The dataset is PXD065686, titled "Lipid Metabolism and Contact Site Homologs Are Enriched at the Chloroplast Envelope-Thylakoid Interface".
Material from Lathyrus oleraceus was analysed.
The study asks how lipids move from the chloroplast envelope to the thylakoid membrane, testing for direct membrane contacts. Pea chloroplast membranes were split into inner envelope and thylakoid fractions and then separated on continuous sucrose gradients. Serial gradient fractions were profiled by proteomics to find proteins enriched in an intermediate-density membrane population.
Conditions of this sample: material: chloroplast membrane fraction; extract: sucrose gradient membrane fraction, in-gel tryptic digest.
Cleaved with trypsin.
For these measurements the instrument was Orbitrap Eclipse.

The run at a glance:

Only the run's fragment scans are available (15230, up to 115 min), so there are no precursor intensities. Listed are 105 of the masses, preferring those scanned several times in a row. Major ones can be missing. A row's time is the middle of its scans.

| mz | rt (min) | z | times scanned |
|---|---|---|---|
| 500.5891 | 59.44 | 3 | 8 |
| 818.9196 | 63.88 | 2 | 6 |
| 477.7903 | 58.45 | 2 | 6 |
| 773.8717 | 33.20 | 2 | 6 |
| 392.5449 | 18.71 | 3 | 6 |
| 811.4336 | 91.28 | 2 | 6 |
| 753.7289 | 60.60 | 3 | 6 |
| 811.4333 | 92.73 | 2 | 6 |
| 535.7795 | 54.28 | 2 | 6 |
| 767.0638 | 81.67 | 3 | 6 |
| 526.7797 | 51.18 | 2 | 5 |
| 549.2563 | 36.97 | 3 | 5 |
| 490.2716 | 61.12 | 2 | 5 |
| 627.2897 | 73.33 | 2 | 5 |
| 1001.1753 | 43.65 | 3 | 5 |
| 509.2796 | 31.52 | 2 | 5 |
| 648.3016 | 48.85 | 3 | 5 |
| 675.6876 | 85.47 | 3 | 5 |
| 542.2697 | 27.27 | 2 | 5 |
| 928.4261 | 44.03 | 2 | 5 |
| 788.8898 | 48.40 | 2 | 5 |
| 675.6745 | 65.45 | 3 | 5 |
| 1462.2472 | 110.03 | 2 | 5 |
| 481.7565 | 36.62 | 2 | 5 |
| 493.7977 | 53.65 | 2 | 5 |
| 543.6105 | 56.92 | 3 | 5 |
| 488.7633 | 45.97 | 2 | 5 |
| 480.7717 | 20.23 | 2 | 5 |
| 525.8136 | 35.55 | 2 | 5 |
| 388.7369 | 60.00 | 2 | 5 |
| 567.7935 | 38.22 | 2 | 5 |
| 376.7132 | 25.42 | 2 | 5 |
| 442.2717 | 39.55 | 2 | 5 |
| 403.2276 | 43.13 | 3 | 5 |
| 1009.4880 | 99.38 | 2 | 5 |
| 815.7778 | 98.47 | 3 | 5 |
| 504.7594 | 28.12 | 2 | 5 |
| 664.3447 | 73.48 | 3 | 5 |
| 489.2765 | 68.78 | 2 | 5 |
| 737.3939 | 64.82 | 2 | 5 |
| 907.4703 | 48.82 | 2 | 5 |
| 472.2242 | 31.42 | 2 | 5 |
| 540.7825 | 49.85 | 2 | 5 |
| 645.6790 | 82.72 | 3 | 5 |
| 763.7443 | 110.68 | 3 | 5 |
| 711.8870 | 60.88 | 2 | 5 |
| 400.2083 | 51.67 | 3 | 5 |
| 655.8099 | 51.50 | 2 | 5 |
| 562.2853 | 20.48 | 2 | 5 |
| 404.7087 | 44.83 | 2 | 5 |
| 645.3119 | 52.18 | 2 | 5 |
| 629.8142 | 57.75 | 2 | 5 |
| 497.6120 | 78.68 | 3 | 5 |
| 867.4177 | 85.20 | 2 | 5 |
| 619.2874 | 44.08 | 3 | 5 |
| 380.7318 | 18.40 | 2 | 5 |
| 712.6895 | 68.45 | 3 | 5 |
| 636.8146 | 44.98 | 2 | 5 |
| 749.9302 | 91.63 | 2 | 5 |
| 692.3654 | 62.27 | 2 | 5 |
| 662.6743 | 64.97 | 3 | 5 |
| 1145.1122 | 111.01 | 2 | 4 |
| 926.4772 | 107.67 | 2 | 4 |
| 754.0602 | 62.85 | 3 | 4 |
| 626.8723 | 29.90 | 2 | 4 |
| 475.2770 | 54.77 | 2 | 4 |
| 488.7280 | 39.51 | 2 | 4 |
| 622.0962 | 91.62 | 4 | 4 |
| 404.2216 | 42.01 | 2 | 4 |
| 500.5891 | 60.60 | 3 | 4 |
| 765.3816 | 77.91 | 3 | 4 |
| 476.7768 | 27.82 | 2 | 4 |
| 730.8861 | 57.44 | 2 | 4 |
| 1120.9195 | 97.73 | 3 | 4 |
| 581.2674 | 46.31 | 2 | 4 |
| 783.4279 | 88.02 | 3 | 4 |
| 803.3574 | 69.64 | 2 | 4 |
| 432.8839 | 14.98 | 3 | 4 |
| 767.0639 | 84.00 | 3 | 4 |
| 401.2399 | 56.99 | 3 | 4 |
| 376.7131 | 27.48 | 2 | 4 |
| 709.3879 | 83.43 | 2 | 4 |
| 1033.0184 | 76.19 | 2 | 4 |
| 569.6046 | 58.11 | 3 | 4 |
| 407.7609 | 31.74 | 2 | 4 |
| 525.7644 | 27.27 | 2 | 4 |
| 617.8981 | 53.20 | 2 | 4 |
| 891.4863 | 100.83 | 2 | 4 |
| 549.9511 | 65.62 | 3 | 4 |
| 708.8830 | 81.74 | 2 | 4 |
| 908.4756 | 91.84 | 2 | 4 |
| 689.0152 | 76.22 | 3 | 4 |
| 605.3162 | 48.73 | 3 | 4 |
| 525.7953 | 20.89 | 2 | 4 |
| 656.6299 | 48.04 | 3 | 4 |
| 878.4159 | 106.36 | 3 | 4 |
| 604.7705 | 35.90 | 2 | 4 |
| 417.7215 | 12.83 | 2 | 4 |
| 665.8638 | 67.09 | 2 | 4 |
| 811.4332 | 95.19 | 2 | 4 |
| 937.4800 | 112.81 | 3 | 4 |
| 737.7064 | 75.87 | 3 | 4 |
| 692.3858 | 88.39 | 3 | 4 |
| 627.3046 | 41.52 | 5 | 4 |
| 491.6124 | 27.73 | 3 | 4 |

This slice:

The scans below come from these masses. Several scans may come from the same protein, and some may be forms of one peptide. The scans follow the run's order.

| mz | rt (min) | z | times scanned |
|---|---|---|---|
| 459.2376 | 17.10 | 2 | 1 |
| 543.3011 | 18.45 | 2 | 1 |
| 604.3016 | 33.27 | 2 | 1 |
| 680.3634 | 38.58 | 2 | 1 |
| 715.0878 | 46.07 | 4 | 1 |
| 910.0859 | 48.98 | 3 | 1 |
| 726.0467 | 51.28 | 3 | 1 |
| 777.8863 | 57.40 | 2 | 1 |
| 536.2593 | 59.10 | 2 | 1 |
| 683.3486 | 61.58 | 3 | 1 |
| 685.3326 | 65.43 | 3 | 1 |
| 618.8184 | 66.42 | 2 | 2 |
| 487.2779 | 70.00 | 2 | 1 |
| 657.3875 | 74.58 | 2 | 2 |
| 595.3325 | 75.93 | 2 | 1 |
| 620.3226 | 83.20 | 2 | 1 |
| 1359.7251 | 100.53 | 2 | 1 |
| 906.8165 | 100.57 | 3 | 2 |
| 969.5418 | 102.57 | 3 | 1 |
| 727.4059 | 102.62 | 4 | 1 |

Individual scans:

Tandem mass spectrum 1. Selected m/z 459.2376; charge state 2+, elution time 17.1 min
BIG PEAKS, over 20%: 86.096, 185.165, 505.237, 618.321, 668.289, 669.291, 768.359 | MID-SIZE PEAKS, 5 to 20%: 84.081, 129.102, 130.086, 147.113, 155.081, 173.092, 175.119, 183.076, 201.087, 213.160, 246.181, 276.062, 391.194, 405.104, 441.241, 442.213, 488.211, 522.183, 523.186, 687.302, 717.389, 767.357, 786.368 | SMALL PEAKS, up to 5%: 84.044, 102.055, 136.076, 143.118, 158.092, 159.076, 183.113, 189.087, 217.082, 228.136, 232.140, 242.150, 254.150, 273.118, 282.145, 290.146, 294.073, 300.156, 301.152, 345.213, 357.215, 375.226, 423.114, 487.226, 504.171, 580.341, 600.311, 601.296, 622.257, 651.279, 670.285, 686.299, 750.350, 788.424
Top candidate: EAVLNTDR
Confidence: 0.99
Protein: DUF1995 domain-containing protein (KIW84_024099, A0A9D4YIH7)
Assigned peaks:
* 84.044 = immonium E-H2O
* 86.096 = immonium L/I
* 102.055 = a1
* 158.092 = y1-NH3
* 173.092 = a2
* 175.119 = y1
* 183.076 = b2-H2O
* 185.165 = VL-CO internal
* 189.087 = TD-CO internal
* 201.087 = b2
* 213.160 = VL internal
* 217.082 = TD internal
* 228.136 = LN internal
* 273.118 = y2-NH3
* 282.145 = b3-H2O
* 290.146 = y2
* 300.156 = b3
* 301.152 = y5-NH3++
* 391.194 = y3
* 487.226 = y4-H2O
* 488.211 = y4-NH3
* 505.237 = y4
* 600.311 = y5-H2O
* 601.296 = y5-NH3
* 618.321 = y5
* 717.389 = y6
* 788.424 = y7

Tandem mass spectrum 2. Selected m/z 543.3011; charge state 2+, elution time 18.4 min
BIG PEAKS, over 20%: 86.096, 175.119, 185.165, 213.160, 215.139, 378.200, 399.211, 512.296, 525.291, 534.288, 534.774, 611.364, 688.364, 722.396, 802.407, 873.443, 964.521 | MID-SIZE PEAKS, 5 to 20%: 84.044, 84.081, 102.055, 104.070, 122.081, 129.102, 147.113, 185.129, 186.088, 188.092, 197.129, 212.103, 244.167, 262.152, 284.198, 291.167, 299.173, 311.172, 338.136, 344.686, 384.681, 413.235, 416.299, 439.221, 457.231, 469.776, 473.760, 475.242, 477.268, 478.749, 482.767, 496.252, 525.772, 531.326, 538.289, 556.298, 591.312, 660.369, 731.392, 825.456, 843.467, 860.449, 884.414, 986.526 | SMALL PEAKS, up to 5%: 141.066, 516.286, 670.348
Top candidate: VLANPNVSSGK
Confidence: 0.99
Protein: Uncharacterized protein (KIW84_040359, A0A9D4X7B5)
Assigned peaks:
* 84.081 = immonium K-NH3
* 86.096 = immonium L/I
* 129.102 = y1-H2O
* 147.113 = y1
* 185.129 = LA internal
* 185.165 = a2
* 186.088 = AN internal
* 212.103 = NP internal
* 213.160 = b2
* 284.198 = b3
* 291.167 = y3
* 299.173 = LAN internal
* 311.172 = PNV internal
* 344.686 = y7++
* 378.200 = y4
* 477.268 = y5
* 591.312 = y6
* 670.348 = y7-H2O
* 688.364 = y7
* 802.407 = y8
* 873.443 = y9
* 986.526 = y10

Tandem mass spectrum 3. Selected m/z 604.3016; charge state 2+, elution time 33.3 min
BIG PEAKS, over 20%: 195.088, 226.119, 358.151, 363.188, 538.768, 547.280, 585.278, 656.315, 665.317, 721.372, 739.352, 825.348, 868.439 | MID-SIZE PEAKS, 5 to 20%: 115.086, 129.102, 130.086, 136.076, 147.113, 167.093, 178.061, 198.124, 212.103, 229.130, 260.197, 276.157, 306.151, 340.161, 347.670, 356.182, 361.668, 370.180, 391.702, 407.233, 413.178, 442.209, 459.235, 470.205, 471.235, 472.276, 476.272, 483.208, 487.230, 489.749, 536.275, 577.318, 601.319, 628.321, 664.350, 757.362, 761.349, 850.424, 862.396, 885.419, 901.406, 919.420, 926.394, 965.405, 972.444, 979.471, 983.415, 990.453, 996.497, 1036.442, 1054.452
Top candidate: GGPQFGSTISEK
Confidence: 0.99
Protein: NAD-dependent epimerase/dehydratase domain-containing protein (KIW84_061756, A0A9D4W523)
Assigned peaks:
* 129.102 = y1-H2O
* 130.086 = y1-NH3
* 147.113 = y1
* 198.124 = PQ-CO internal
* 212.103 = b3
* 226.119 = PQ internal
* 276.157 = y2
* 340.161 = b4
* 363.188 = y3
* 459.235 = a5
* 470.205 = b5-NH3
* 476.272 = y4
* 487.230 = b5
* 489.749 = y9-H2O++
* 538.768 = y10-NH3++
* 547.280 = y10++
* 577.318 = y5
* 664.350 = y6
* 721.372 = y7
* 850.424 = y8-H2O
* 868.439 = y8
* 979.471 = y9-NH3
* 996.497 = y9
Another precursor seems to contribute: GHYLNATAGTC(cam)EEM(ox)LK, charge 3, m/z 604.28; its peaks: b2 195.088, y2 260.197, b3 358.151, y3 407.233, b4 471.235, y4 536.275, b5 585.278, b6 656.315, y5 665.317, b7 757.362, y6 825.348, b9 885.419, y7 926.394, y8 983.415, y9 1054.452

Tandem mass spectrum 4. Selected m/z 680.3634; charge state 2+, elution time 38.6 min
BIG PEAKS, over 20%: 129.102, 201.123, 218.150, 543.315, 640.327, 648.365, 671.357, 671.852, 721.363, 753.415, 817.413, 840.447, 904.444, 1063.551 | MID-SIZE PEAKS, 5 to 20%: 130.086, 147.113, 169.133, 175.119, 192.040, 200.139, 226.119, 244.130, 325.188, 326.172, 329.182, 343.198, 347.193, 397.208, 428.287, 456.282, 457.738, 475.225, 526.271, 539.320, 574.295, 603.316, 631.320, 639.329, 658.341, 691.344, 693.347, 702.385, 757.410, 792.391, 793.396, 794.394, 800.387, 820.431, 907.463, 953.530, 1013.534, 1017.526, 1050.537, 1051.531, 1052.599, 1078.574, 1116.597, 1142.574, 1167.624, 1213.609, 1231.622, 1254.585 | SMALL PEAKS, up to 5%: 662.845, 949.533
Top candidate: KDVIM(ox)VDPVEAK
Confidence: 0.99
Protein: Uncharacterized protein (KIW84_040359, A0A9D4X7B5)
Assigned peaks:
* 129.102 = y1-H2O
* 130.086 = y1-NH3
* 147.113 = y1
* 200.139 = y2-H2O
* 201.123 = y2-NH3
* 218.150 = y2
* 226.119 = b2-H2O
* 244.130 = b2
* 325.188 = b3-H2O
* 326.172 = b3-NH3
* 329.182 = y3-H2O
* 343.198 = b3
* 347.193 = y3
* 397.208 = PVEA internal
* 428.287 = a4
* 456.282 = b4
* 457.738 = b8++
* 475.225 = DVIM(ox) internal
* 539.320 = b5-CH4SO
* 543.315 = y5
* 603.316 = b5
* 640.327 = y6-H2O
* 648.365 = p-CH4SO++
* 658.341 = y6
* 671.357 = p-H2O++
* 671.852 = p-NH3++
* 702.385 = b6
* 753.415 = b7-CH4SO
* 757.410 = y7
* 800.387 = b7-NH3
* 817.413 = b7
* 840.447 = y8-CH4SO
* 904.444 = y8
* 949.533 = b9-CH4SO
* 953.530 = y9-CH4SO
* 1013.534 = b9
* 1017.526 = y9
* 1052.599 = y10-CH4SO
* 1078.574 = b10-CH4SO
* 1116.597 = y10
* 1142.574 = b10
* 1167.624 = y11-CH4SO
* 1213.609 = b11
* 1231.622 = y11

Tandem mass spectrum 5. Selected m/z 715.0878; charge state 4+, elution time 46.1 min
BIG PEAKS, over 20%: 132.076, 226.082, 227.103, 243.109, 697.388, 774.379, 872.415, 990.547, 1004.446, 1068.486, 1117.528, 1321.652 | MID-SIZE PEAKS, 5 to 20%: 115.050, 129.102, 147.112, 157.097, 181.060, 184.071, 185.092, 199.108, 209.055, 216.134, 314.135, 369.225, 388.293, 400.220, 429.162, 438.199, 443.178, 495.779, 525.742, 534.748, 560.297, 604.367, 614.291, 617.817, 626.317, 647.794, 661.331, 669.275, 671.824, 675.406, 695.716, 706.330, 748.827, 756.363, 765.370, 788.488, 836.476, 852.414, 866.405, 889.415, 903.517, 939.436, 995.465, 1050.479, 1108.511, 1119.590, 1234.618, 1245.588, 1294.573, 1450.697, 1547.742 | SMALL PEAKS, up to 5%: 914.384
Top candidate: NQPSSKPEPESEPESN(deam)ESDLASELKK
Confidence: 0.99
Protein: Uncharacterized protein (KIW84_023629, A0A9D4YDF9)
Assigned peaks:
* 129.102 = y1-H2O
* 147.112 = y1
* 157.097 = PS-CO internal
* 185.092 = PS internal
* 199.108 = PE-CO internal
* 216.134 = SK internal
* 226.082 = b2-NH3
* 227.103 = PE internal
* 243.109 = b2
* 314.135 = PES internal
* 388.293 = y3
* 400.220 = PSSK internal
* 429.162 = PESN(deam) internal
* 443.178 = EPES internal
* 495.779 = y9++
* 560.297 = y10++
* 604.367 = y5
* 617.817 = y11++
* 626.317 = PSSKPE internal
* 661.331 = y12++
* 669.275 = PEPESE internal
* 675.406 = y6
* 765.370 = y14-H2O++
* 774.379 = y14++
* 788.488 = y7
* 872.415 = y24+++
* 903.517 = y8
* 990.547 = y9
* 995.465 = y18++
* 1108.511 = y20++
* 1119.590 = y10
* 1234.618 = y11
* 1321.652 = y12
* 1450.697 = y13
* 1547.742 = y14

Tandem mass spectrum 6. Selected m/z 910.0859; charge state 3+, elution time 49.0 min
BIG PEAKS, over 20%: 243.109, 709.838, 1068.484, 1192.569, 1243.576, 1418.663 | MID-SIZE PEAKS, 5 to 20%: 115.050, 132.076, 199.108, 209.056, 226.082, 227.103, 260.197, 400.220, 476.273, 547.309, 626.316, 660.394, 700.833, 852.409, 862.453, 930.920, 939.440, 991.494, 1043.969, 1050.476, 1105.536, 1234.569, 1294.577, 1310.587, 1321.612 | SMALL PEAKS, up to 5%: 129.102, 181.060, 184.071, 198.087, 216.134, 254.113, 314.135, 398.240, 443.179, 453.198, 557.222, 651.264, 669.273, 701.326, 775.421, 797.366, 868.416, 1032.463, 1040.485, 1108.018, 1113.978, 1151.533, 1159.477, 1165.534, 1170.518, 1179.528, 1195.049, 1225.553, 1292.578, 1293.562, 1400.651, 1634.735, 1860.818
Relative to scan 5, this peptide measures about 129.09 Da lighter. Shared peaks include that scan's b2. Shifted by that mass, divided by the ion's charge: that scan's y11 to 1105.536 (y10 here), y12 to 1192.569 (y11 here), y13 to 1321.612 (y12 here), y14 to 1418.663 (y13 here), y14++ to 709.838 (y13++ here).
Top candidate: NQPSSKPEPESEPESNESDLASELK
Confidence: 0.99
Protein: Uncharacterized protein (KIW84_023629, A0A9D4YDF9)
Assigned peaks:
* 129.102 = y1-H2O
* 199.108 = PE-CO internal
* 216.134 = SK internal
* 226.082 = b2-NH3
* 227.103 = PE internal
* 243.109 = b2
* 260.197 = y2
* 314.135 = PES internal
* 400.220 = PSSK internal
* 443.179 = EPES internal
* 453.198 = PEPE internal
* 476.273 = y4
* 547.309 = y5
* 557.222 = PESNE internal
* 626.316 = PSSKPE internal
* 660.394 = y6
* 669.273 = PEPESE internal
* 700.833 = y13-H2O++
* 701.326 = y13-NH3++
* 709.838 = y13++
* 775.421 = y7
* 862.453 = y8
* 868.416 = b8
* 930.920 = y17++
* 991.494 = y9
* 1043.969 = y19++
* 1105.536 = y10
* 1108.018 = y20++
* 1151.533 = y21++
* 1170.518 = b22++
* 1192.569 = y11
* 1195.049 = y22++
* 1234.569 = y23-H2O++
* 1243.576 = y23++
* 1292.578 = b12-H2O
* 1293.562 = b12-NH3
* 1310.587 = b12
* 1321.612 = y12
* 1400.651 = y13-H2O
* 1418.663 = y13
* 1634.735 = y15

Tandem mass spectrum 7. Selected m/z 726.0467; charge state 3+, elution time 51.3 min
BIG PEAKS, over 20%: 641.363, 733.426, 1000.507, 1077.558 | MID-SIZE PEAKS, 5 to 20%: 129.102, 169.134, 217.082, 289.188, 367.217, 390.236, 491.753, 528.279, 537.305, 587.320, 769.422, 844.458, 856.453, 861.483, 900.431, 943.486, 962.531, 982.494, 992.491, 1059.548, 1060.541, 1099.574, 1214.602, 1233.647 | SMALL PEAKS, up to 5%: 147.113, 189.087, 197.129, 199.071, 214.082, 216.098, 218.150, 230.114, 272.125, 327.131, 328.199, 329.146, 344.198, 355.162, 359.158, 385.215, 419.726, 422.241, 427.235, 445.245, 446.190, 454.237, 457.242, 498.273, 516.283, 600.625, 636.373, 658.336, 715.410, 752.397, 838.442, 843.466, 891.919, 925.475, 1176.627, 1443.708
Top candidate: KAQEALQSSGVDTQPVFTAAK
Confidence: 0.99
Protein: Rhodanese domain-containing protein (KIW84_041506, A0A9D5ARN7)
Assigned peaks:
* 129.102 = y1-H2O
* 147.113 = y1
* 169.134 = PV-CO internal
* 189.087 = DT-CO internal
* 197.129 = PV internal
* 199.071 = DT-H2O internal
* 216.098 = QS internal
* 217.082 = DT internal
* 218.150 = y2
* 230.114 = TQ internal
* 272.125 = GVD internal
* 289.188 = y3
* 328.199 = b3
* 329.146 = AQE internal
* 344.198 = PVF internal
* 359.158 = SGVD internal
* 367.217 = y7++
* 385.215 = b7++
* 390.236 = y4
* 419.726 = b8-H2O++
* 422.241 = y8-H2O++
* 445.245 = PVFT internal
* 457.242 = b4
* 491.753 = b10-H2O++
* 516.283 = PVFTA internal
* 528.279 = b5
* 537.305 = y5
* 587.320 = PVFTAA internal
* 636.373 = y6
* 641.363 = b6
* 715.410 = y7-H2O
* 733.426 = y7
* 752.397 = b7-NH3
* 769.422 = b7
* 838.442 = b8-H2O
* 843.466 = y8-H2O
* 844.458 = y8-NH3
* 856.453 = b8
* 861.483 = y8
* 925.475 = b9-H2O
* 943.486 = b9
* 962.531 = y9
* 982.494 = b10-H2O
* 1000.507 = b10
* 1059.548 = y10-H2O
* 1060.541 = y10-NH3
* 1077.558 = y10
* 1099.574 = b11
* 1176.627 = y11
* 1214.602 = b12
* 1233.647 = y12
* 1443.708 = b14

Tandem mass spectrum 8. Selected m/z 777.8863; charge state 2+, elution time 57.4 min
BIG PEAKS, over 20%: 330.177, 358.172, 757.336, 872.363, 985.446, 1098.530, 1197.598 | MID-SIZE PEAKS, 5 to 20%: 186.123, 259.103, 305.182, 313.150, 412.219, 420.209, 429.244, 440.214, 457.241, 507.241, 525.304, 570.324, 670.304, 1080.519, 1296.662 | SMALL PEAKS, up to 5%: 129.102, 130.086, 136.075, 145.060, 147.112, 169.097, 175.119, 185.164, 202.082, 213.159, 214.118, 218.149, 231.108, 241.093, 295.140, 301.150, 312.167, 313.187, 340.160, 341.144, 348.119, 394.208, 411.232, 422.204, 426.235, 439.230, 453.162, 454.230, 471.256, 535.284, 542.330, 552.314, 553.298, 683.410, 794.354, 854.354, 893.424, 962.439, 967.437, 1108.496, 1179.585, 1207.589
Top candidate: GSNVVILDSYSDSAK
Confidence: 0.99
Protein: Rhodanese domain-containing protein (KIW84_041506, A0A9D5ARN7)
Assigned peaks:
* 129.102 = y1-H2O
* 130.086 = y1-NH3
* 136.075 = immonium Y
* 145.060 = b2
* 147.112 = y1
* 185.164 = VI-CO internal
* 186.123 = NV-CO internal
* 202.082 = SN internal
* 213.159 = VI internal
* 214.118 = NV internal
* 218.149 = y2
* 231.108 = a3
* 241.093 = b3-H2O
* 259.103 = b3
* 301.150 = SNV internal
* 305.182 = y3
* 313.187 = NVV internal
* 330.177 = a4
* 340.160 = b4-H2O
* 341.144 = b4-NH3
* 358.172 = b4
* 420.209 = y4
* 429.244 = a5
* 439.230 = b5-H2O
* 440.214 = b5-NH3
* 453.162 = DSYS internal
* 457.241 = b5
* 507.241 = y5
* 542.330 = a6
* 552.314 = b6-H2O
* 553.298 = b6-NH3
* 570.324 = b6
* 670.304 = y6
* 683.410 = b7
* 757.336 = y7
* 854.354 = y8-H2O
* 872.363 = y8
* 967.437 = y9-H2O
* 985.446 = y9
* 1080.519 = y10-H2O
* 1098.530 = y10
* 1179.585 = y11-H2O
* 1197.598 = y11
* 1296.662 = y12

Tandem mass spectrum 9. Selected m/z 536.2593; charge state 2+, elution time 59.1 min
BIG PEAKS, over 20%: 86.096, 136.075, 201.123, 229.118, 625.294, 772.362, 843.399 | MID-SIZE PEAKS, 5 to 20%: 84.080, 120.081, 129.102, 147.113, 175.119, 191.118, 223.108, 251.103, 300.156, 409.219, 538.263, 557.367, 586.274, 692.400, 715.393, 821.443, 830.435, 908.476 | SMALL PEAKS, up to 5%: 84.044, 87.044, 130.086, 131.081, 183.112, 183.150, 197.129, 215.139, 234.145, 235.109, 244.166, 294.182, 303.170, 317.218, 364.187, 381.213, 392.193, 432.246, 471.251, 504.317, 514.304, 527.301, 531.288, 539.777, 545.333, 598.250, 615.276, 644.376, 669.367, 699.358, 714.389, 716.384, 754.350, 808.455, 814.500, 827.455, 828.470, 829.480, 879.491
Top candidate: DLAFSEYAR
Confidence: 0.99
Protein: Uncharacterized protein (KIW84_071256, A0A9D4VIB0)
Assigned peaks:
* 84.044 = immonium E-H2O
* 86.096 = immonium L/I
* 120.081 = immonium F
* 136.075 = immonium Y
* 175.119 = y1
* 201.123 = a2
* 229.118 = b2
* 235.109 = FS internal
* 300.156 = b3
* 392.193 = y3-NH3
* 409.219 = y3
* 538.263 = y4
* 625.294 = y5
* 754.350 = y6-H2O
* 772.362 = y6
* 843.399 = y7

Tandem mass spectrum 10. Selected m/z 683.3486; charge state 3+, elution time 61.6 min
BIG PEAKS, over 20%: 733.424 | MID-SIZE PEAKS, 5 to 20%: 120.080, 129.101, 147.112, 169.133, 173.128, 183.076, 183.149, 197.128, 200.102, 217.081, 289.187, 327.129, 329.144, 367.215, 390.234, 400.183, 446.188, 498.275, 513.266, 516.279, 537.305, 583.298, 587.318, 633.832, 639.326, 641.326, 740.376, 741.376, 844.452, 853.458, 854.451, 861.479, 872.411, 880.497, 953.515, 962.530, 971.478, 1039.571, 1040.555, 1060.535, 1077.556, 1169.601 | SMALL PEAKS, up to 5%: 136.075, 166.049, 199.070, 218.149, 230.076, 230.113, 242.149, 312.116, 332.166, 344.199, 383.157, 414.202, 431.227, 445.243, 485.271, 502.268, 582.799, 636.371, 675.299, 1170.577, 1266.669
Compared with scan 7, the neutral mass is about 128.09 Da lighter. The peaks in common include scan 7's y4, y5, y6, y7, y7++, y8, y9 and y10. Moved by the same mass: scan 7's b3 to 200.102 (b2 here), b4 to 329.144 (b3 here), b5 to 400.183 (b4 here), b6 to 513.266 (b5 here), b7 to 641.326 (b6 here).
Top candidate: AQEALQSSGVDTQPVFTAAK
Confidence: 0.99
Protein: Rhodanese domain-containing protein (KIW84_041506, A0A9D5ARN7)
Assigned peaks:
* 120.080 = immonium F
* 129.101 = y1-H2O
* 147.112 = y1
* 169.133 = PV-CO internal
* 183.076 = b2-NH3
* 197.128 = PV internal
* 199.070 = DT-H2O internal
* 200.102 = b2
* 217.081 = DT internal
* 218.149 = y2
* 230.113 = TQ internal
* 242.149 = LQ internal
* 289.187 = y3
* 312.116 = b3-NH3
* 329.144 = b3
* 344.199 = PVF internal
* 367.215 = y7++
* 383.157 = b4-NH3
* 390.234 = y4
* 400.183 = b4
* 445.243 = PVFT internal
* 485.271 = a5
* 513.266 = b5
* 516.279 = PVFTA internal
* 537.305 = y5
* 587.318 = PVFTAA internal
* 636.371 = y6
* 641.326 = b6
* 733.424 = y7
* 844.452 = y8-NH3
* 861.479 = y8
* 872.411 = b9
* 962.530 = y9
* 971.478 = b10
* 1060.535 = y10-NH3
* 1077.556 = y10

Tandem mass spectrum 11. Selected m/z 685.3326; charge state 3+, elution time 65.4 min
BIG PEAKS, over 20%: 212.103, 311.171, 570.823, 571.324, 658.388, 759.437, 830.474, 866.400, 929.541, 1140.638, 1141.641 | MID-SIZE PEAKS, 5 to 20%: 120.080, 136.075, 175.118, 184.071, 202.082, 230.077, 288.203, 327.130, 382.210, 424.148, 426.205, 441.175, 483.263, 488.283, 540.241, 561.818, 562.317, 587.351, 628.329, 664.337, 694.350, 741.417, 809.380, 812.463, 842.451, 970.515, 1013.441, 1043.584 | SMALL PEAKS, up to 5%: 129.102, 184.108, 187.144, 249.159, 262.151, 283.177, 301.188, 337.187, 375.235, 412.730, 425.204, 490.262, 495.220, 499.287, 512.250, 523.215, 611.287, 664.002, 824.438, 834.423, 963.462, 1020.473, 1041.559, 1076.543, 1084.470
Top candidate: KGDVVEITQAM(ox)GN(deam)GFDISR
Confidence: 0.99
Protein: FAD-binding FR-type domain-containing protein (KIW84_065957, A0A9D5AAH0)
Assigned peaks:
* 120.080 = immonium F
* 175.118 = y1
* 262.151 = y2
* 375.235 = y3
* 382.210 = b4-H2O
* 412.730 = b8-H2O++
* 490.262 = y4
* 499.287 = b5
* 628.329 = b6
* 664.002 = p-CH4SO+++
* 664.337 = p-CH4SO+++ isotope
* 694.350 = y6
* 741.417 = b7
* 809.380 = y7
* 842.451 = b8
* 866.400 = y8
* 963.462 = y18++
* 970.515 = b9
* 1013.441 = y9
* 1020.473 = y10-CH4SO
* 1041.559 = b10
* 1084.470 = y10

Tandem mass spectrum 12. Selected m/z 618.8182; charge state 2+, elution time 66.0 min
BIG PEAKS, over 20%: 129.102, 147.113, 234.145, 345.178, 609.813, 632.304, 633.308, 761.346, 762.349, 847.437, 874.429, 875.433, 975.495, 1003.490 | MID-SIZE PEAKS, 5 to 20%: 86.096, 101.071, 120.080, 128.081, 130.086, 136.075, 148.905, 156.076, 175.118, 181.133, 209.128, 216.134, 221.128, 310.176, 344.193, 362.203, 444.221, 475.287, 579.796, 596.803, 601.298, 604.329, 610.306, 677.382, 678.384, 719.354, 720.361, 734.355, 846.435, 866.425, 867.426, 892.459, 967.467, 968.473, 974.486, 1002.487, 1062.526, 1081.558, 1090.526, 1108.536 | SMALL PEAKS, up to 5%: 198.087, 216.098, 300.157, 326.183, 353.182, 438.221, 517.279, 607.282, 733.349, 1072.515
Top candidate: (pyro)-QVIM(ox)QYIQSK
Confidence: 0.90
Protein: SP-RING-type domain-containing protein (KIW84_056753, A0A9D5AMZ6)
Assigned peaks:
* 86.096 = immonium L/I
* 101.071 = immonium Q
* 129.102 = y1-H2O
* 130.086 = y1-NH3
* 136.075 = immonium Y
* 147.113 = y1
* 198.087 = QS-H2O internal
* 216.098 = QS internal
* 216.134 = y2-H2O
* 234.145 = y2
* 344.193 = y3-H2O
* 345.178 = y3-NH3
* 362.203 = y3
* 475.287 = y4
* 609.813 = p-H2O++
* 610.306 = p-NH3++
* 734.355 = a6
* 762.349 = b6
* 847.437 = a7
* 875.433 = b7
* 975.495 = a8
* 1003.490 = b8
* 1062.526 = a9
* 1072.515 = b9-H2O
* 1090.526 = b9

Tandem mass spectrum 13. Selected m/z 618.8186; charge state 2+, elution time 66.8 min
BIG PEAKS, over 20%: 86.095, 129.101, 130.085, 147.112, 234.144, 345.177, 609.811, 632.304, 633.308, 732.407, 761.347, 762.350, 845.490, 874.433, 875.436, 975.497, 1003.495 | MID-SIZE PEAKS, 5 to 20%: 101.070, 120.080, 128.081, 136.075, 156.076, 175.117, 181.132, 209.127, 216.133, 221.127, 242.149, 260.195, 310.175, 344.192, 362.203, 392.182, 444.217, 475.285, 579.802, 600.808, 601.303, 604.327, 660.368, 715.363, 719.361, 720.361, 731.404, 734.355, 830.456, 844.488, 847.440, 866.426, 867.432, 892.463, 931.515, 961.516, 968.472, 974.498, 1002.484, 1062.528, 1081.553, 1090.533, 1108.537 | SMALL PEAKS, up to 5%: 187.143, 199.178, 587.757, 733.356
The same precursor as scan 12. Shared peaks include that scan's b6, b7, b8, b9, y1, y2, y3 and y4.
Top candidate: (pyro)-QVIM(ox)QYIQSK
Confidence: 0.90
Protein: SP-RING-type domain-containing protein (KIW84_056753, A0A9D5AMZ6)
Assigned peaks:
* 86.095 = immonium L/I
* 101.070 = immonium Q
* 129.101 = y1-H2O
* 130.085 = y1-NH3
* 136.075 = immonium Y
* 147.112 = y1
* 216.133 = y2-H2O
* 234.144 = y2
* 242.149 = IQ internal
* 344.192 = y3-H2O
* 345.177 = y3-NH3
* 362.203 = y3
* 475.285 = y4
* 609.811 = p-H2O++
* 734.355 = a6
* 762.350 = b6
* 847.440 = a7
* 875.436 = b7
* 975.497 = a8
* 1003.495 = b8
* 1062.528 = a9
* 1090.533 = b9

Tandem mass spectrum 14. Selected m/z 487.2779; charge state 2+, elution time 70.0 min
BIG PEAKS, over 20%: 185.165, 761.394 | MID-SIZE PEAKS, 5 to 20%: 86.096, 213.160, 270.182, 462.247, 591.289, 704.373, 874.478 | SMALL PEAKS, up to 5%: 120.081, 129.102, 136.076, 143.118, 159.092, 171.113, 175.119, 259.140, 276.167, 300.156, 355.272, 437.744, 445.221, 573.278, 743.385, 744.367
Top candidate: VLGLEWTR
Confidence: 0.99
Protein: Outer envelope pore protein 24, chloroplastic (OEP24, O49929)
Assigned peaks:
* 86.096 = immonium L/I
* 143.118 = LG-CO internal
* 159.092 = immonium W
* 171.113 = LG internal
* 175.119 = y1
* 185.165 = a2
* 213.160 = b2
* 259.140 = y2-NH3
* 270.182 = b3
* 276.167 = y2
* 300.156 = GLE internal
* 437.744 = y7++
* 445.221 = y3-NH3
* 462.247 = y3
* 573.278 = y4-H2O
* 591.289 = y4
* 704.373 = y5
* 743.385 = y6-H2O
* 744.367 = y6-NH3
* 761.394 = y6
* 874.478 = y7

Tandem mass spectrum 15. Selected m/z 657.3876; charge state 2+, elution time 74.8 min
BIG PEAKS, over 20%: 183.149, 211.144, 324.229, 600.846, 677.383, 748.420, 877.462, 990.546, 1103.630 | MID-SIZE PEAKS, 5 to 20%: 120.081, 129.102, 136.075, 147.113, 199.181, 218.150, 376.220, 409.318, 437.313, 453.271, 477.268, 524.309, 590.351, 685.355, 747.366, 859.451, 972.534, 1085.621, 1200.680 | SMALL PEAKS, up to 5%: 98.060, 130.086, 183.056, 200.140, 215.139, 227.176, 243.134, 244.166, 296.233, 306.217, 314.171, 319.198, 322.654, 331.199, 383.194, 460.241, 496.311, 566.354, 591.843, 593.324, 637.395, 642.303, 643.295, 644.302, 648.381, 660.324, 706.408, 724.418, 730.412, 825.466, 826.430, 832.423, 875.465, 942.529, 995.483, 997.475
Top candidate: LPLIEASLTGTAK
Confidence: 0.99
Protein: LOW protein: ammonium transporter 1-like protein (KIW84_063833, A0A9D4WAY2)
Assigned peaks:
* 129.102 = y1-H2O
* 130.086 = y1-NH3
* 147.113 = y1
* 183.149 = a2
* 199.181 = LI-CO internal
* 200.140 = y2-H2O
* 211.144 = b2
* 215.139 = LT internal
* 218.150 = y2
* 227.176 = LI internal
* 243.134 = IE internal
* 296.233 = a3
* 306.217 = b3-H2O
* 314.171 = IEA internal
* 319.198 = y3
* 324.229 = b3
* 376.220 = y4
* 409.318 = a4
* 437.313 = b4
* 453.271 = PLIE internal
* 460.241 = y5-NH3
* 477.268 = y5
* 524.309 = PLIEA internal
* 566.354 = b5
* 590.351 = y6
* 591.843 = y12-H2O++
* 600.846 = y12++
* 637.395 = b6
* 648.381 = p-H2O++
* 677.383 = y7
* 706.408 = b7-H2O
* 724.418 = b7
* 730.412 = y8-H2O
* 748.420 = y8
* 859.451 = y9-H2O
* 877.462 = y9
* 972.534 = y10-H2O
* 990.546 = y10
* 1085.621 = y11-H2O
* 1103.630 = y11
* 1200.680 = y12

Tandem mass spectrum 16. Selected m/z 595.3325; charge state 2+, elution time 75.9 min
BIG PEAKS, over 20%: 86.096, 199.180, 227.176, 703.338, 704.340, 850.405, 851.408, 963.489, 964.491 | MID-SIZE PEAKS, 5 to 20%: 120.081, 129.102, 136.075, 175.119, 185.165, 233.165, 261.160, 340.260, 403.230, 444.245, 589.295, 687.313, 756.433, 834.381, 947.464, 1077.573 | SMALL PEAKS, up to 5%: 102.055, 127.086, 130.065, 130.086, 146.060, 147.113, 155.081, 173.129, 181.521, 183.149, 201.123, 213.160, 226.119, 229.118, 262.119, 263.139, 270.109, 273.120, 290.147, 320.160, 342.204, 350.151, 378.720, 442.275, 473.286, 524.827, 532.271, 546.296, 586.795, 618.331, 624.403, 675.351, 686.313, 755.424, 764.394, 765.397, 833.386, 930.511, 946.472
Top candidate: LIIFNGELDR
Confidence: 0.99
Protein: DUF1995 domain-containing protein (KIW84_024099, A0A9D4YIH7)
Assigned peaks:
* 86.096 = immonium L/I
* 102.055 = immonium E
* 120.081 = immonium F
* 175.119 = y1
* 199.180 = a2
* 201.123 = LD-CO internal
* 227.176 = b2
* 229.118 = LD internal
* 233.165 = IF-CO internal
* 261.160 = IF internal
* 262.119 = FN internal
* 273.120 = y2-NH3
* 290.147 = y2
* 340.260 = b3
* 403.230 = y3
* 532.271 = y4
* 589.295 = y5
* 686.313 = y6-NH3
* 703.338 = y6
* 833.386 = y7-NH3
* 850.405 = y7
* 963.489 = y8

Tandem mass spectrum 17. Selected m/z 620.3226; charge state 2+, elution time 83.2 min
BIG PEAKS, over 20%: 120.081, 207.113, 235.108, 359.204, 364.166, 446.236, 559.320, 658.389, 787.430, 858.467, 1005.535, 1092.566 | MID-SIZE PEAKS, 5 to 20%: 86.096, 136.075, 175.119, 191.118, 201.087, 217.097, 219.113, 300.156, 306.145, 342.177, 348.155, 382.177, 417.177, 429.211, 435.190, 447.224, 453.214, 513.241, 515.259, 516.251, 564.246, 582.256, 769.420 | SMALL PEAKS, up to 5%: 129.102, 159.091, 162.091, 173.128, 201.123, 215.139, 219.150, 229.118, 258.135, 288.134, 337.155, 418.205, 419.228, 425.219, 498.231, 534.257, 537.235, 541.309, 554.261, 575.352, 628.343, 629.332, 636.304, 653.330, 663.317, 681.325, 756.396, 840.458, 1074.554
Top candidate: FSFAEVLSPSR
Confidence: 0.99
Protein: Rhodanese domain-containing protein (KIW84_041506, A0A9D5ARN7)
Assigned peaks:
* 86.096 = immonium L/I
* 120.081 = immonium F
* 173.128 = LS-CO internal
* 175.119 = y1
* 191.118 = FA-CO internal
* 201.087 = AE internal
* 201.123 = LS internal
* 207.113 = a2
* 217.097 = b2-H2O
* 219.113 = FA internal
* 229.118 = EV internal
* 235.108 = b2
* 288.134 = SFA-H2O internal
* 300.156 = AEV internal
* 306.145 = SFA internal
* 342.177 = y3-NH3
* 348.155 = FAE internal
* 359.204 = y3
* 364.166 = b3-H2O
* 382.177 = b3
* 425.219 = a4
* 429.211 = y4-NH3
* 435.190 = SFAE internal
* 446.236 = y4
* 447.224 = FAEV internal
* 453.214 = b4
* 541.309 = y5-H2O
* 554.261 = a5
* 559.320 = y5
* 564.246 = b5-H2O
* 582.256 = b5
* 653.330 = a6
* 658.389 = y6
* 663.317 = b6-H2O
* 681.325 = b6
* 769.420 = y7-H2O
* 787.430 = y7
* 840.458 = y8-H2O
* 858.467 = y8
* 1005.535 = y9
* 1074.554 = y10-H2O
* 1092.566 = y10

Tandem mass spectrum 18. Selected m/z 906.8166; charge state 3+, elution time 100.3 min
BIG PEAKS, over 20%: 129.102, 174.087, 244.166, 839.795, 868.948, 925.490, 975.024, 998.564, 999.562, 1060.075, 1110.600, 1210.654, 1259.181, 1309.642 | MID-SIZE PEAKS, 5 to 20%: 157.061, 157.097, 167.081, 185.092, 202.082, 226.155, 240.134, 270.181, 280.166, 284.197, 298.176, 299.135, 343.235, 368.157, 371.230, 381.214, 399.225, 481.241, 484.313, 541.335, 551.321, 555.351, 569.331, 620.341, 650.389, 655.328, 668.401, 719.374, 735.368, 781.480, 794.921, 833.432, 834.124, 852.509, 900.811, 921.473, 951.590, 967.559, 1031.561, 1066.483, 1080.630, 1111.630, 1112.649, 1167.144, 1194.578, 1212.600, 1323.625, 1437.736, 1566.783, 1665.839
Top candidate: NSPSLTGLVLAVEKPGSFSVDYNVPK
Confidence: 0.99
Protein: Outer envelope pore protein 24, chloroplastic (OEP24, O49929)
Assigned peaks:
* 129.102 = y1-H2O
* 157.097 = SP-CO internal
* 167.081 = SP-H2O internal
* 174.087 = a2
* 185.092 = SP internal
* 202.082 = b2
* 226.155 = y2-H2O
* 244.166 = y2
* 270.181 = GLV internal
* 280.166 = PSL-H2O internal
* 284.197 = VLA internal
* 298.176 = PSL internal
* 299.135 = b3
* 343.235 = y3
* 368.157 = b4-H2O
* 371.230 = TGLV internal
* 399.225 = PSLT internal
* 481.241 = b5-H2O
* 569.331 = PSLTGL internal
* 620.341 = y5
* 655.328 = y12++
* 719.374 = y13++
* 735.368 = y6
* 833.432 = y15++
* 839.795 = y24+++
* 868.948 = y16++
* 900.811 = p-H2O+++
* 921.473 = y8
* 925.490 = y17++
* 975.024 = y18++
* 1031.561 = y19++
* 1060.075 = y20++
* 1110.600 = y21++
* 1167.144 = y22++
* 1194.578 = y11-H2O
* 1210.654 = y23++
* 1212.600 = y11
* 1259.181 = y24++
* 1309.642 = y12
* 1437.736 = y13
* 1566.783 = y14
* 1665.839 = y15

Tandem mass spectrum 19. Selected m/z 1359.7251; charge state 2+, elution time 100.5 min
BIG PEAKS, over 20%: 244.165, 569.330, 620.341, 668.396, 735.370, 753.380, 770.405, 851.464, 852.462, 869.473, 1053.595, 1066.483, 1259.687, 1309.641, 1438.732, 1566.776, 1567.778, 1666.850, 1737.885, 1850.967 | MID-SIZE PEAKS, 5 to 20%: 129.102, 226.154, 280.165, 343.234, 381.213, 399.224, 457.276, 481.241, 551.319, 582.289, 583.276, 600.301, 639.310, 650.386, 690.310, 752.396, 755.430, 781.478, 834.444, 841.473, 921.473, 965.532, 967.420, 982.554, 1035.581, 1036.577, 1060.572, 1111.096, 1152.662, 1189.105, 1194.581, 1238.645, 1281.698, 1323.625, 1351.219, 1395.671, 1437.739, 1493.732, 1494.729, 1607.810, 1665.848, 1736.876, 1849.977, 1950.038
The same neutral mass as scan 18, at another charge and at about the same time. Recurring here: that scan's y3, y5, y6, y8, y12, y13, y14 and y15.
Top candidate: NSPSLTGLVLAVEKPGSFSVDYNVPK
Confidence: 0.99
Protein: Outer envelope pore protein 24, chloroplastic (OEP24, O49929)
Assigned peaks:
* 129.102 = y1-H2O
* 226.154 = y2-H2O
* 244.165 = y2
* 343.234 = y3
* 399.224 = PSLT internal
* 457.276 = y4
* 481.241 = b5-H2O
* 569.330 = PSLTGL internal
* 582.289 = b6-H2O
* 583.276 = b6-NH3
* 600.301 = b6
* 620.341 = y5
* 639.310 = b7-H2O
* 735.370 = y6
* 752.396 = b8-H2O
* 753.380 = b8-NH3
* 770.405 = b8
* 834.444 = y7
* 841.473 = a9
* 851.464 = b9-H2O
* 869.473 = b9
* 921.473 = y8
* 965.532 = b10-NH3
* 982.554 = b10
* 1035.581 = b11-H2O
* 1036.577 = b11-NH3
* 1053.595 = b11
* 1152.662 = b12
* 1194.581 = y11-H2O
* 1281.698 = b13
* 1309.641 = y12
* 1351.219 = p-NH3++
* 1437.739 = y13
* 1438.732 = y13 isotope
* 1566.776 = y14
* 1567.778 = y14 isotope
* 1665.848 = y15
* 1666.850 = y15 isotope
* 1736.876 = y16
* 1737.885 = y16 isotope
* 1849.977 = y17

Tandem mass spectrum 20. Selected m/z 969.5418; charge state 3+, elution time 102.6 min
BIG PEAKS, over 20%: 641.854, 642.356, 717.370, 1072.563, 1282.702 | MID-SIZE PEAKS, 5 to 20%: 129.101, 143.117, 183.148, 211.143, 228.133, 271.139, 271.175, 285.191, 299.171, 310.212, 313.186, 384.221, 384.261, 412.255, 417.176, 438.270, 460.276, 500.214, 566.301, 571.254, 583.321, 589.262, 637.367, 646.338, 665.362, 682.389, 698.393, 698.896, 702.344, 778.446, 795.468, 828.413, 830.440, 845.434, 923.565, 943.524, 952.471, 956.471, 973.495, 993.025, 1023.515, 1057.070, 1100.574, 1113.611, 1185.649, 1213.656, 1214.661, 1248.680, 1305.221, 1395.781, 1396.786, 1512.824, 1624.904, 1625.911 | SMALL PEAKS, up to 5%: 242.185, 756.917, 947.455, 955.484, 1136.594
Top candidate: VAGAIGNVLKPGFDTALPIVQQAGEEALK
Confidence: 0.99
Protein: Rhodanese domain-containing protein (KIW84_041506, A0A9D5ARN7)
Assigned peaks:
* 129.101 = y1-H2O
* 143.117 = a2
* 183.148 = LP-CO internal
* 211.143 = LP internal
* 228.133 = b3
* 242.185 = y2-H2O
* 271.139 = GNV internal
* 271.175 = a4
* 299.171 = b4
* 310.212 = PIV internal
* 313.186 = AGAI internal
* 384.221 = IGNV internal
* 384.261 = a5
* 412.255 = b5
* 417.176 = PGFD internal
* 438.270 = PIVQ internal
* 460.276 = y4
* 583.321 = b7
* 589.262 = PGFDTA internal
* 637.367 = PIVQQA internal
* 641.854 = y12++
* 642.356 = y12++ isotope
* 646.338 = y6
* 665.362 = b8-NH3
* 682.389 = b8
* 698.393 = y13++
* 698.896 = y13++ isotope
* 717.370 = y7
* 778.446 = b9-NH3
* 795.468 = b9
* 828.413 = y8-NH3
* 845.434 = y8
* 923.565 = b10
* 955.484 = y9-H2O
* 956.471 = y9-NH3
* 973.495 = y9
* 1072.563 = y10
* 1185.649 = y11
* 1282.702 = y12
* 1395.781 = y13
* 1396.786 = y13 isotope
* 1624.904 = b17
* 1625.911 = b17 isotope

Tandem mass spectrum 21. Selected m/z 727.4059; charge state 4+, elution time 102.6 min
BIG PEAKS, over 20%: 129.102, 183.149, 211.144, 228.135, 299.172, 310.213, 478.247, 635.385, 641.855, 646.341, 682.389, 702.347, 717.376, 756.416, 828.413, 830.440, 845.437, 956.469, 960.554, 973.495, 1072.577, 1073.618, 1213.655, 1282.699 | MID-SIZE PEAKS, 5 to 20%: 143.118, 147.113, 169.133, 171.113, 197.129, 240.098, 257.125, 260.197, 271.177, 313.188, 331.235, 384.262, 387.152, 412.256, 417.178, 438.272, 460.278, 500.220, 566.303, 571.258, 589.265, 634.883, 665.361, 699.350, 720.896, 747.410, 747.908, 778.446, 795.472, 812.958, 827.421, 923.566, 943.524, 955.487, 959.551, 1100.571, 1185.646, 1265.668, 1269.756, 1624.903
Same neutral mass as scan 20, in a different charge state and at about the same time. Shared peaks include scan 20's y4, y6, y7, y8, y9, y11, y12 and y12++.
Top candidate: VAGAIGNVLKPGFDTALPIVQQAGEEALK
Confidence: 0.99
Protein: Rhodanese domain-containing protein (KIW84_041506, A0A9D5ARN7)
Assigned peaks:
* 129.102 = y1-H2O
* 143.118 = a2
* 147.113 = y1
* 171.113 = b2
* 183.149 = LP-CO internal
* 211.144 = LP internal
* 228.135 = b3
* 257.125 = QQ internal
* 260.197 = y2
* 271.177 = a4
* 299.172 = b4
* 310.213 = PIV internal
* 313.188 = AGAI internal
* 331.235 = y3
* 384.262 = a5
* 387.152 = AGEE internal
* 412.256 = b5
* 417.178 = PGFD internal
* 438.272 = PIVQ internal
* 460.278 = y4
* 478.247 = y9-H2O++
* 589.265 = PGFDTA internal
* 641.855 = y12++
* 646.341 = y6
* 665.361 = b8-NH3
* 682.389 = b8
* 717.376 = y7
* 720.896 = b15++
* 747.410 = b16-H2O++
* 747.908 = b16-NH3++
* 756.416 = b16++
* 778.446 = b9-NH3
* 795.472 = b9
* 812.958 = b17++
* 827.421 = y8-H2O
* 828.413 = y8-NH3
* 845.437 = y8
* 923.566 = b10
* 955.487 = y9-H2O
* 956.469 = y9-NH3
* 973.495 = y9
* 1185.646 = y11
* 1265.668 = y12-NH3
* 1282.699 = y12
* 1624.903 = b17

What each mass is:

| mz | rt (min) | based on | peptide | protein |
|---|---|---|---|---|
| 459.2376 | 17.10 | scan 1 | EAVLNTDR | DUF1995 domain-containing protein (A0A9D4YIH7) |
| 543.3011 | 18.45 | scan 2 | VLANPNVSSGK | Uncharacterized protein (A0A9D4X7B5) |
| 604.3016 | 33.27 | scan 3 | GGPQFGSTISEK | NAD-dependent epimerase/dehydratase domain-containing protein (A0A9D4W523) |
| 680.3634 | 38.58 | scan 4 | KDVIM(ox)VDPVEAK | Uncharacterized protein (A0A9D4X7B5) |
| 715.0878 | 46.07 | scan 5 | NQPSSKPEPESEPESN(deam)ESDLASELKK | Uncharacterized protein (A0A9D4YDF9) |
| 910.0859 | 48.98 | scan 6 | NQPSSKPEPESEPESNESDLASELK | Uncharacterized protein (A0A9D4YDF9) |
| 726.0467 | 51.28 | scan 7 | KAQEALQSSGVDTQPVFTAAK | Rhodanese domain-containing protein (A0A9D5ARN7) |
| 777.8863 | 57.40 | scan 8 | GSNVVILDSYSDSAK | Rhodanese domain-containing protein (A0A9D5ARN7) |
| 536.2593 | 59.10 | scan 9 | DLAFSEYAR | Uncharacterized protein (A0A9D4VIB0) |
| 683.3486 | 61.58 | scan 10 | AQEALQSSGVDTQPVFTAAK | Rhodanese domain-containing protein (A0A9D5ARN7) |
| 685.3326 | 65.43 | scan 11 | KGDVVEITQAM(ox)GN(deam)GFDISR | FAD-binding FR-type domain-containing protein (A0A9D5AAH0) |
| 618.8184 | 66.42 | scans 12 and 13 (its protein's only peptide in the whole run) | (pyro)-QVIM(ox)QYIQSK | SP-RING-type domain-containing protein (A0A9D5AMZ6) (rests on one peptide) |
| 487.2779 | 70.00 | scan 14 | VLGLEWTR | OEP24 |
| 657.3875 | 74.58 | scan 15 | LPLIEASLTGTAK | LOW protein: ammonium transporter 1-like protein (A0A9D4WAY2) |
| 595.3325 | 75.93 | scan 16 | LIIFNGELDR | DUF1995 domain-containing protein (A0A9D4YIH7) |
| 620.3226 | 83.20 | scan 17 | FSFAEVLSPSR | Rhodanese domain-containing protein (A0A9D5ARN7) |
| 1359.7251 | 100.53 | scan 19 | NSPSLTGLVLAVEKPGSFSVDYNVPK | OEP24 |
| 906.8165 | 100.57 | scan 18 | NSPSLTGLVLAVEKPGSFSVDYNVPK | OEP24 |
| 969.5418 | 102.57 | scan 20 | VAGAIGNVLKPGFDTALPIVQQAGEEALK | Rhodanese domain-containing protein (A0A9D5ARN7) |
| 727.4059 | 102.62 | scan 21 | VAGAIGNVLKPGFDTALPIVQQAGEEALK | Rhodanese domain-containing protein (A0A9D5ARN7) |

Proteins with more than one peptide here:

- Scans 1 and 16: 2 peptides of DUF1995 domain-containing protein (KIW84_024099, A0A9D4YIH7). These scans cover residues 228-235 and 237-246 of its 330 residues.
- Scans 2 and 4: 2 peptides of Uncharacterized protein (KIW84_040359, A0A9D4X7B5). These scans cover residues 50-60 and 65-76 of its 141 residues.
- Scans 5 and 6: 2 peptides of Uncharacterized protein (KIW84_023629, A0A9D4YDF9). These scans cover residues 60-85 of its 170 residues.
- Scans 7, 8, 10, 17, 20 and 21: 5 peptides of Rhodanese domain-containing protein (KIW84_041506, A0A9D5ARN7). These scans cover residues 93-121, 133-153, 301-315 and 354-364 of its 389 residues.
- Scans 14, 18 and 19: 2 peptides of Outer envelope pore protein 24, chloroplastic (OEP24, O49929). These scans cover residues 41-66 and 171-178 of its 213 residues.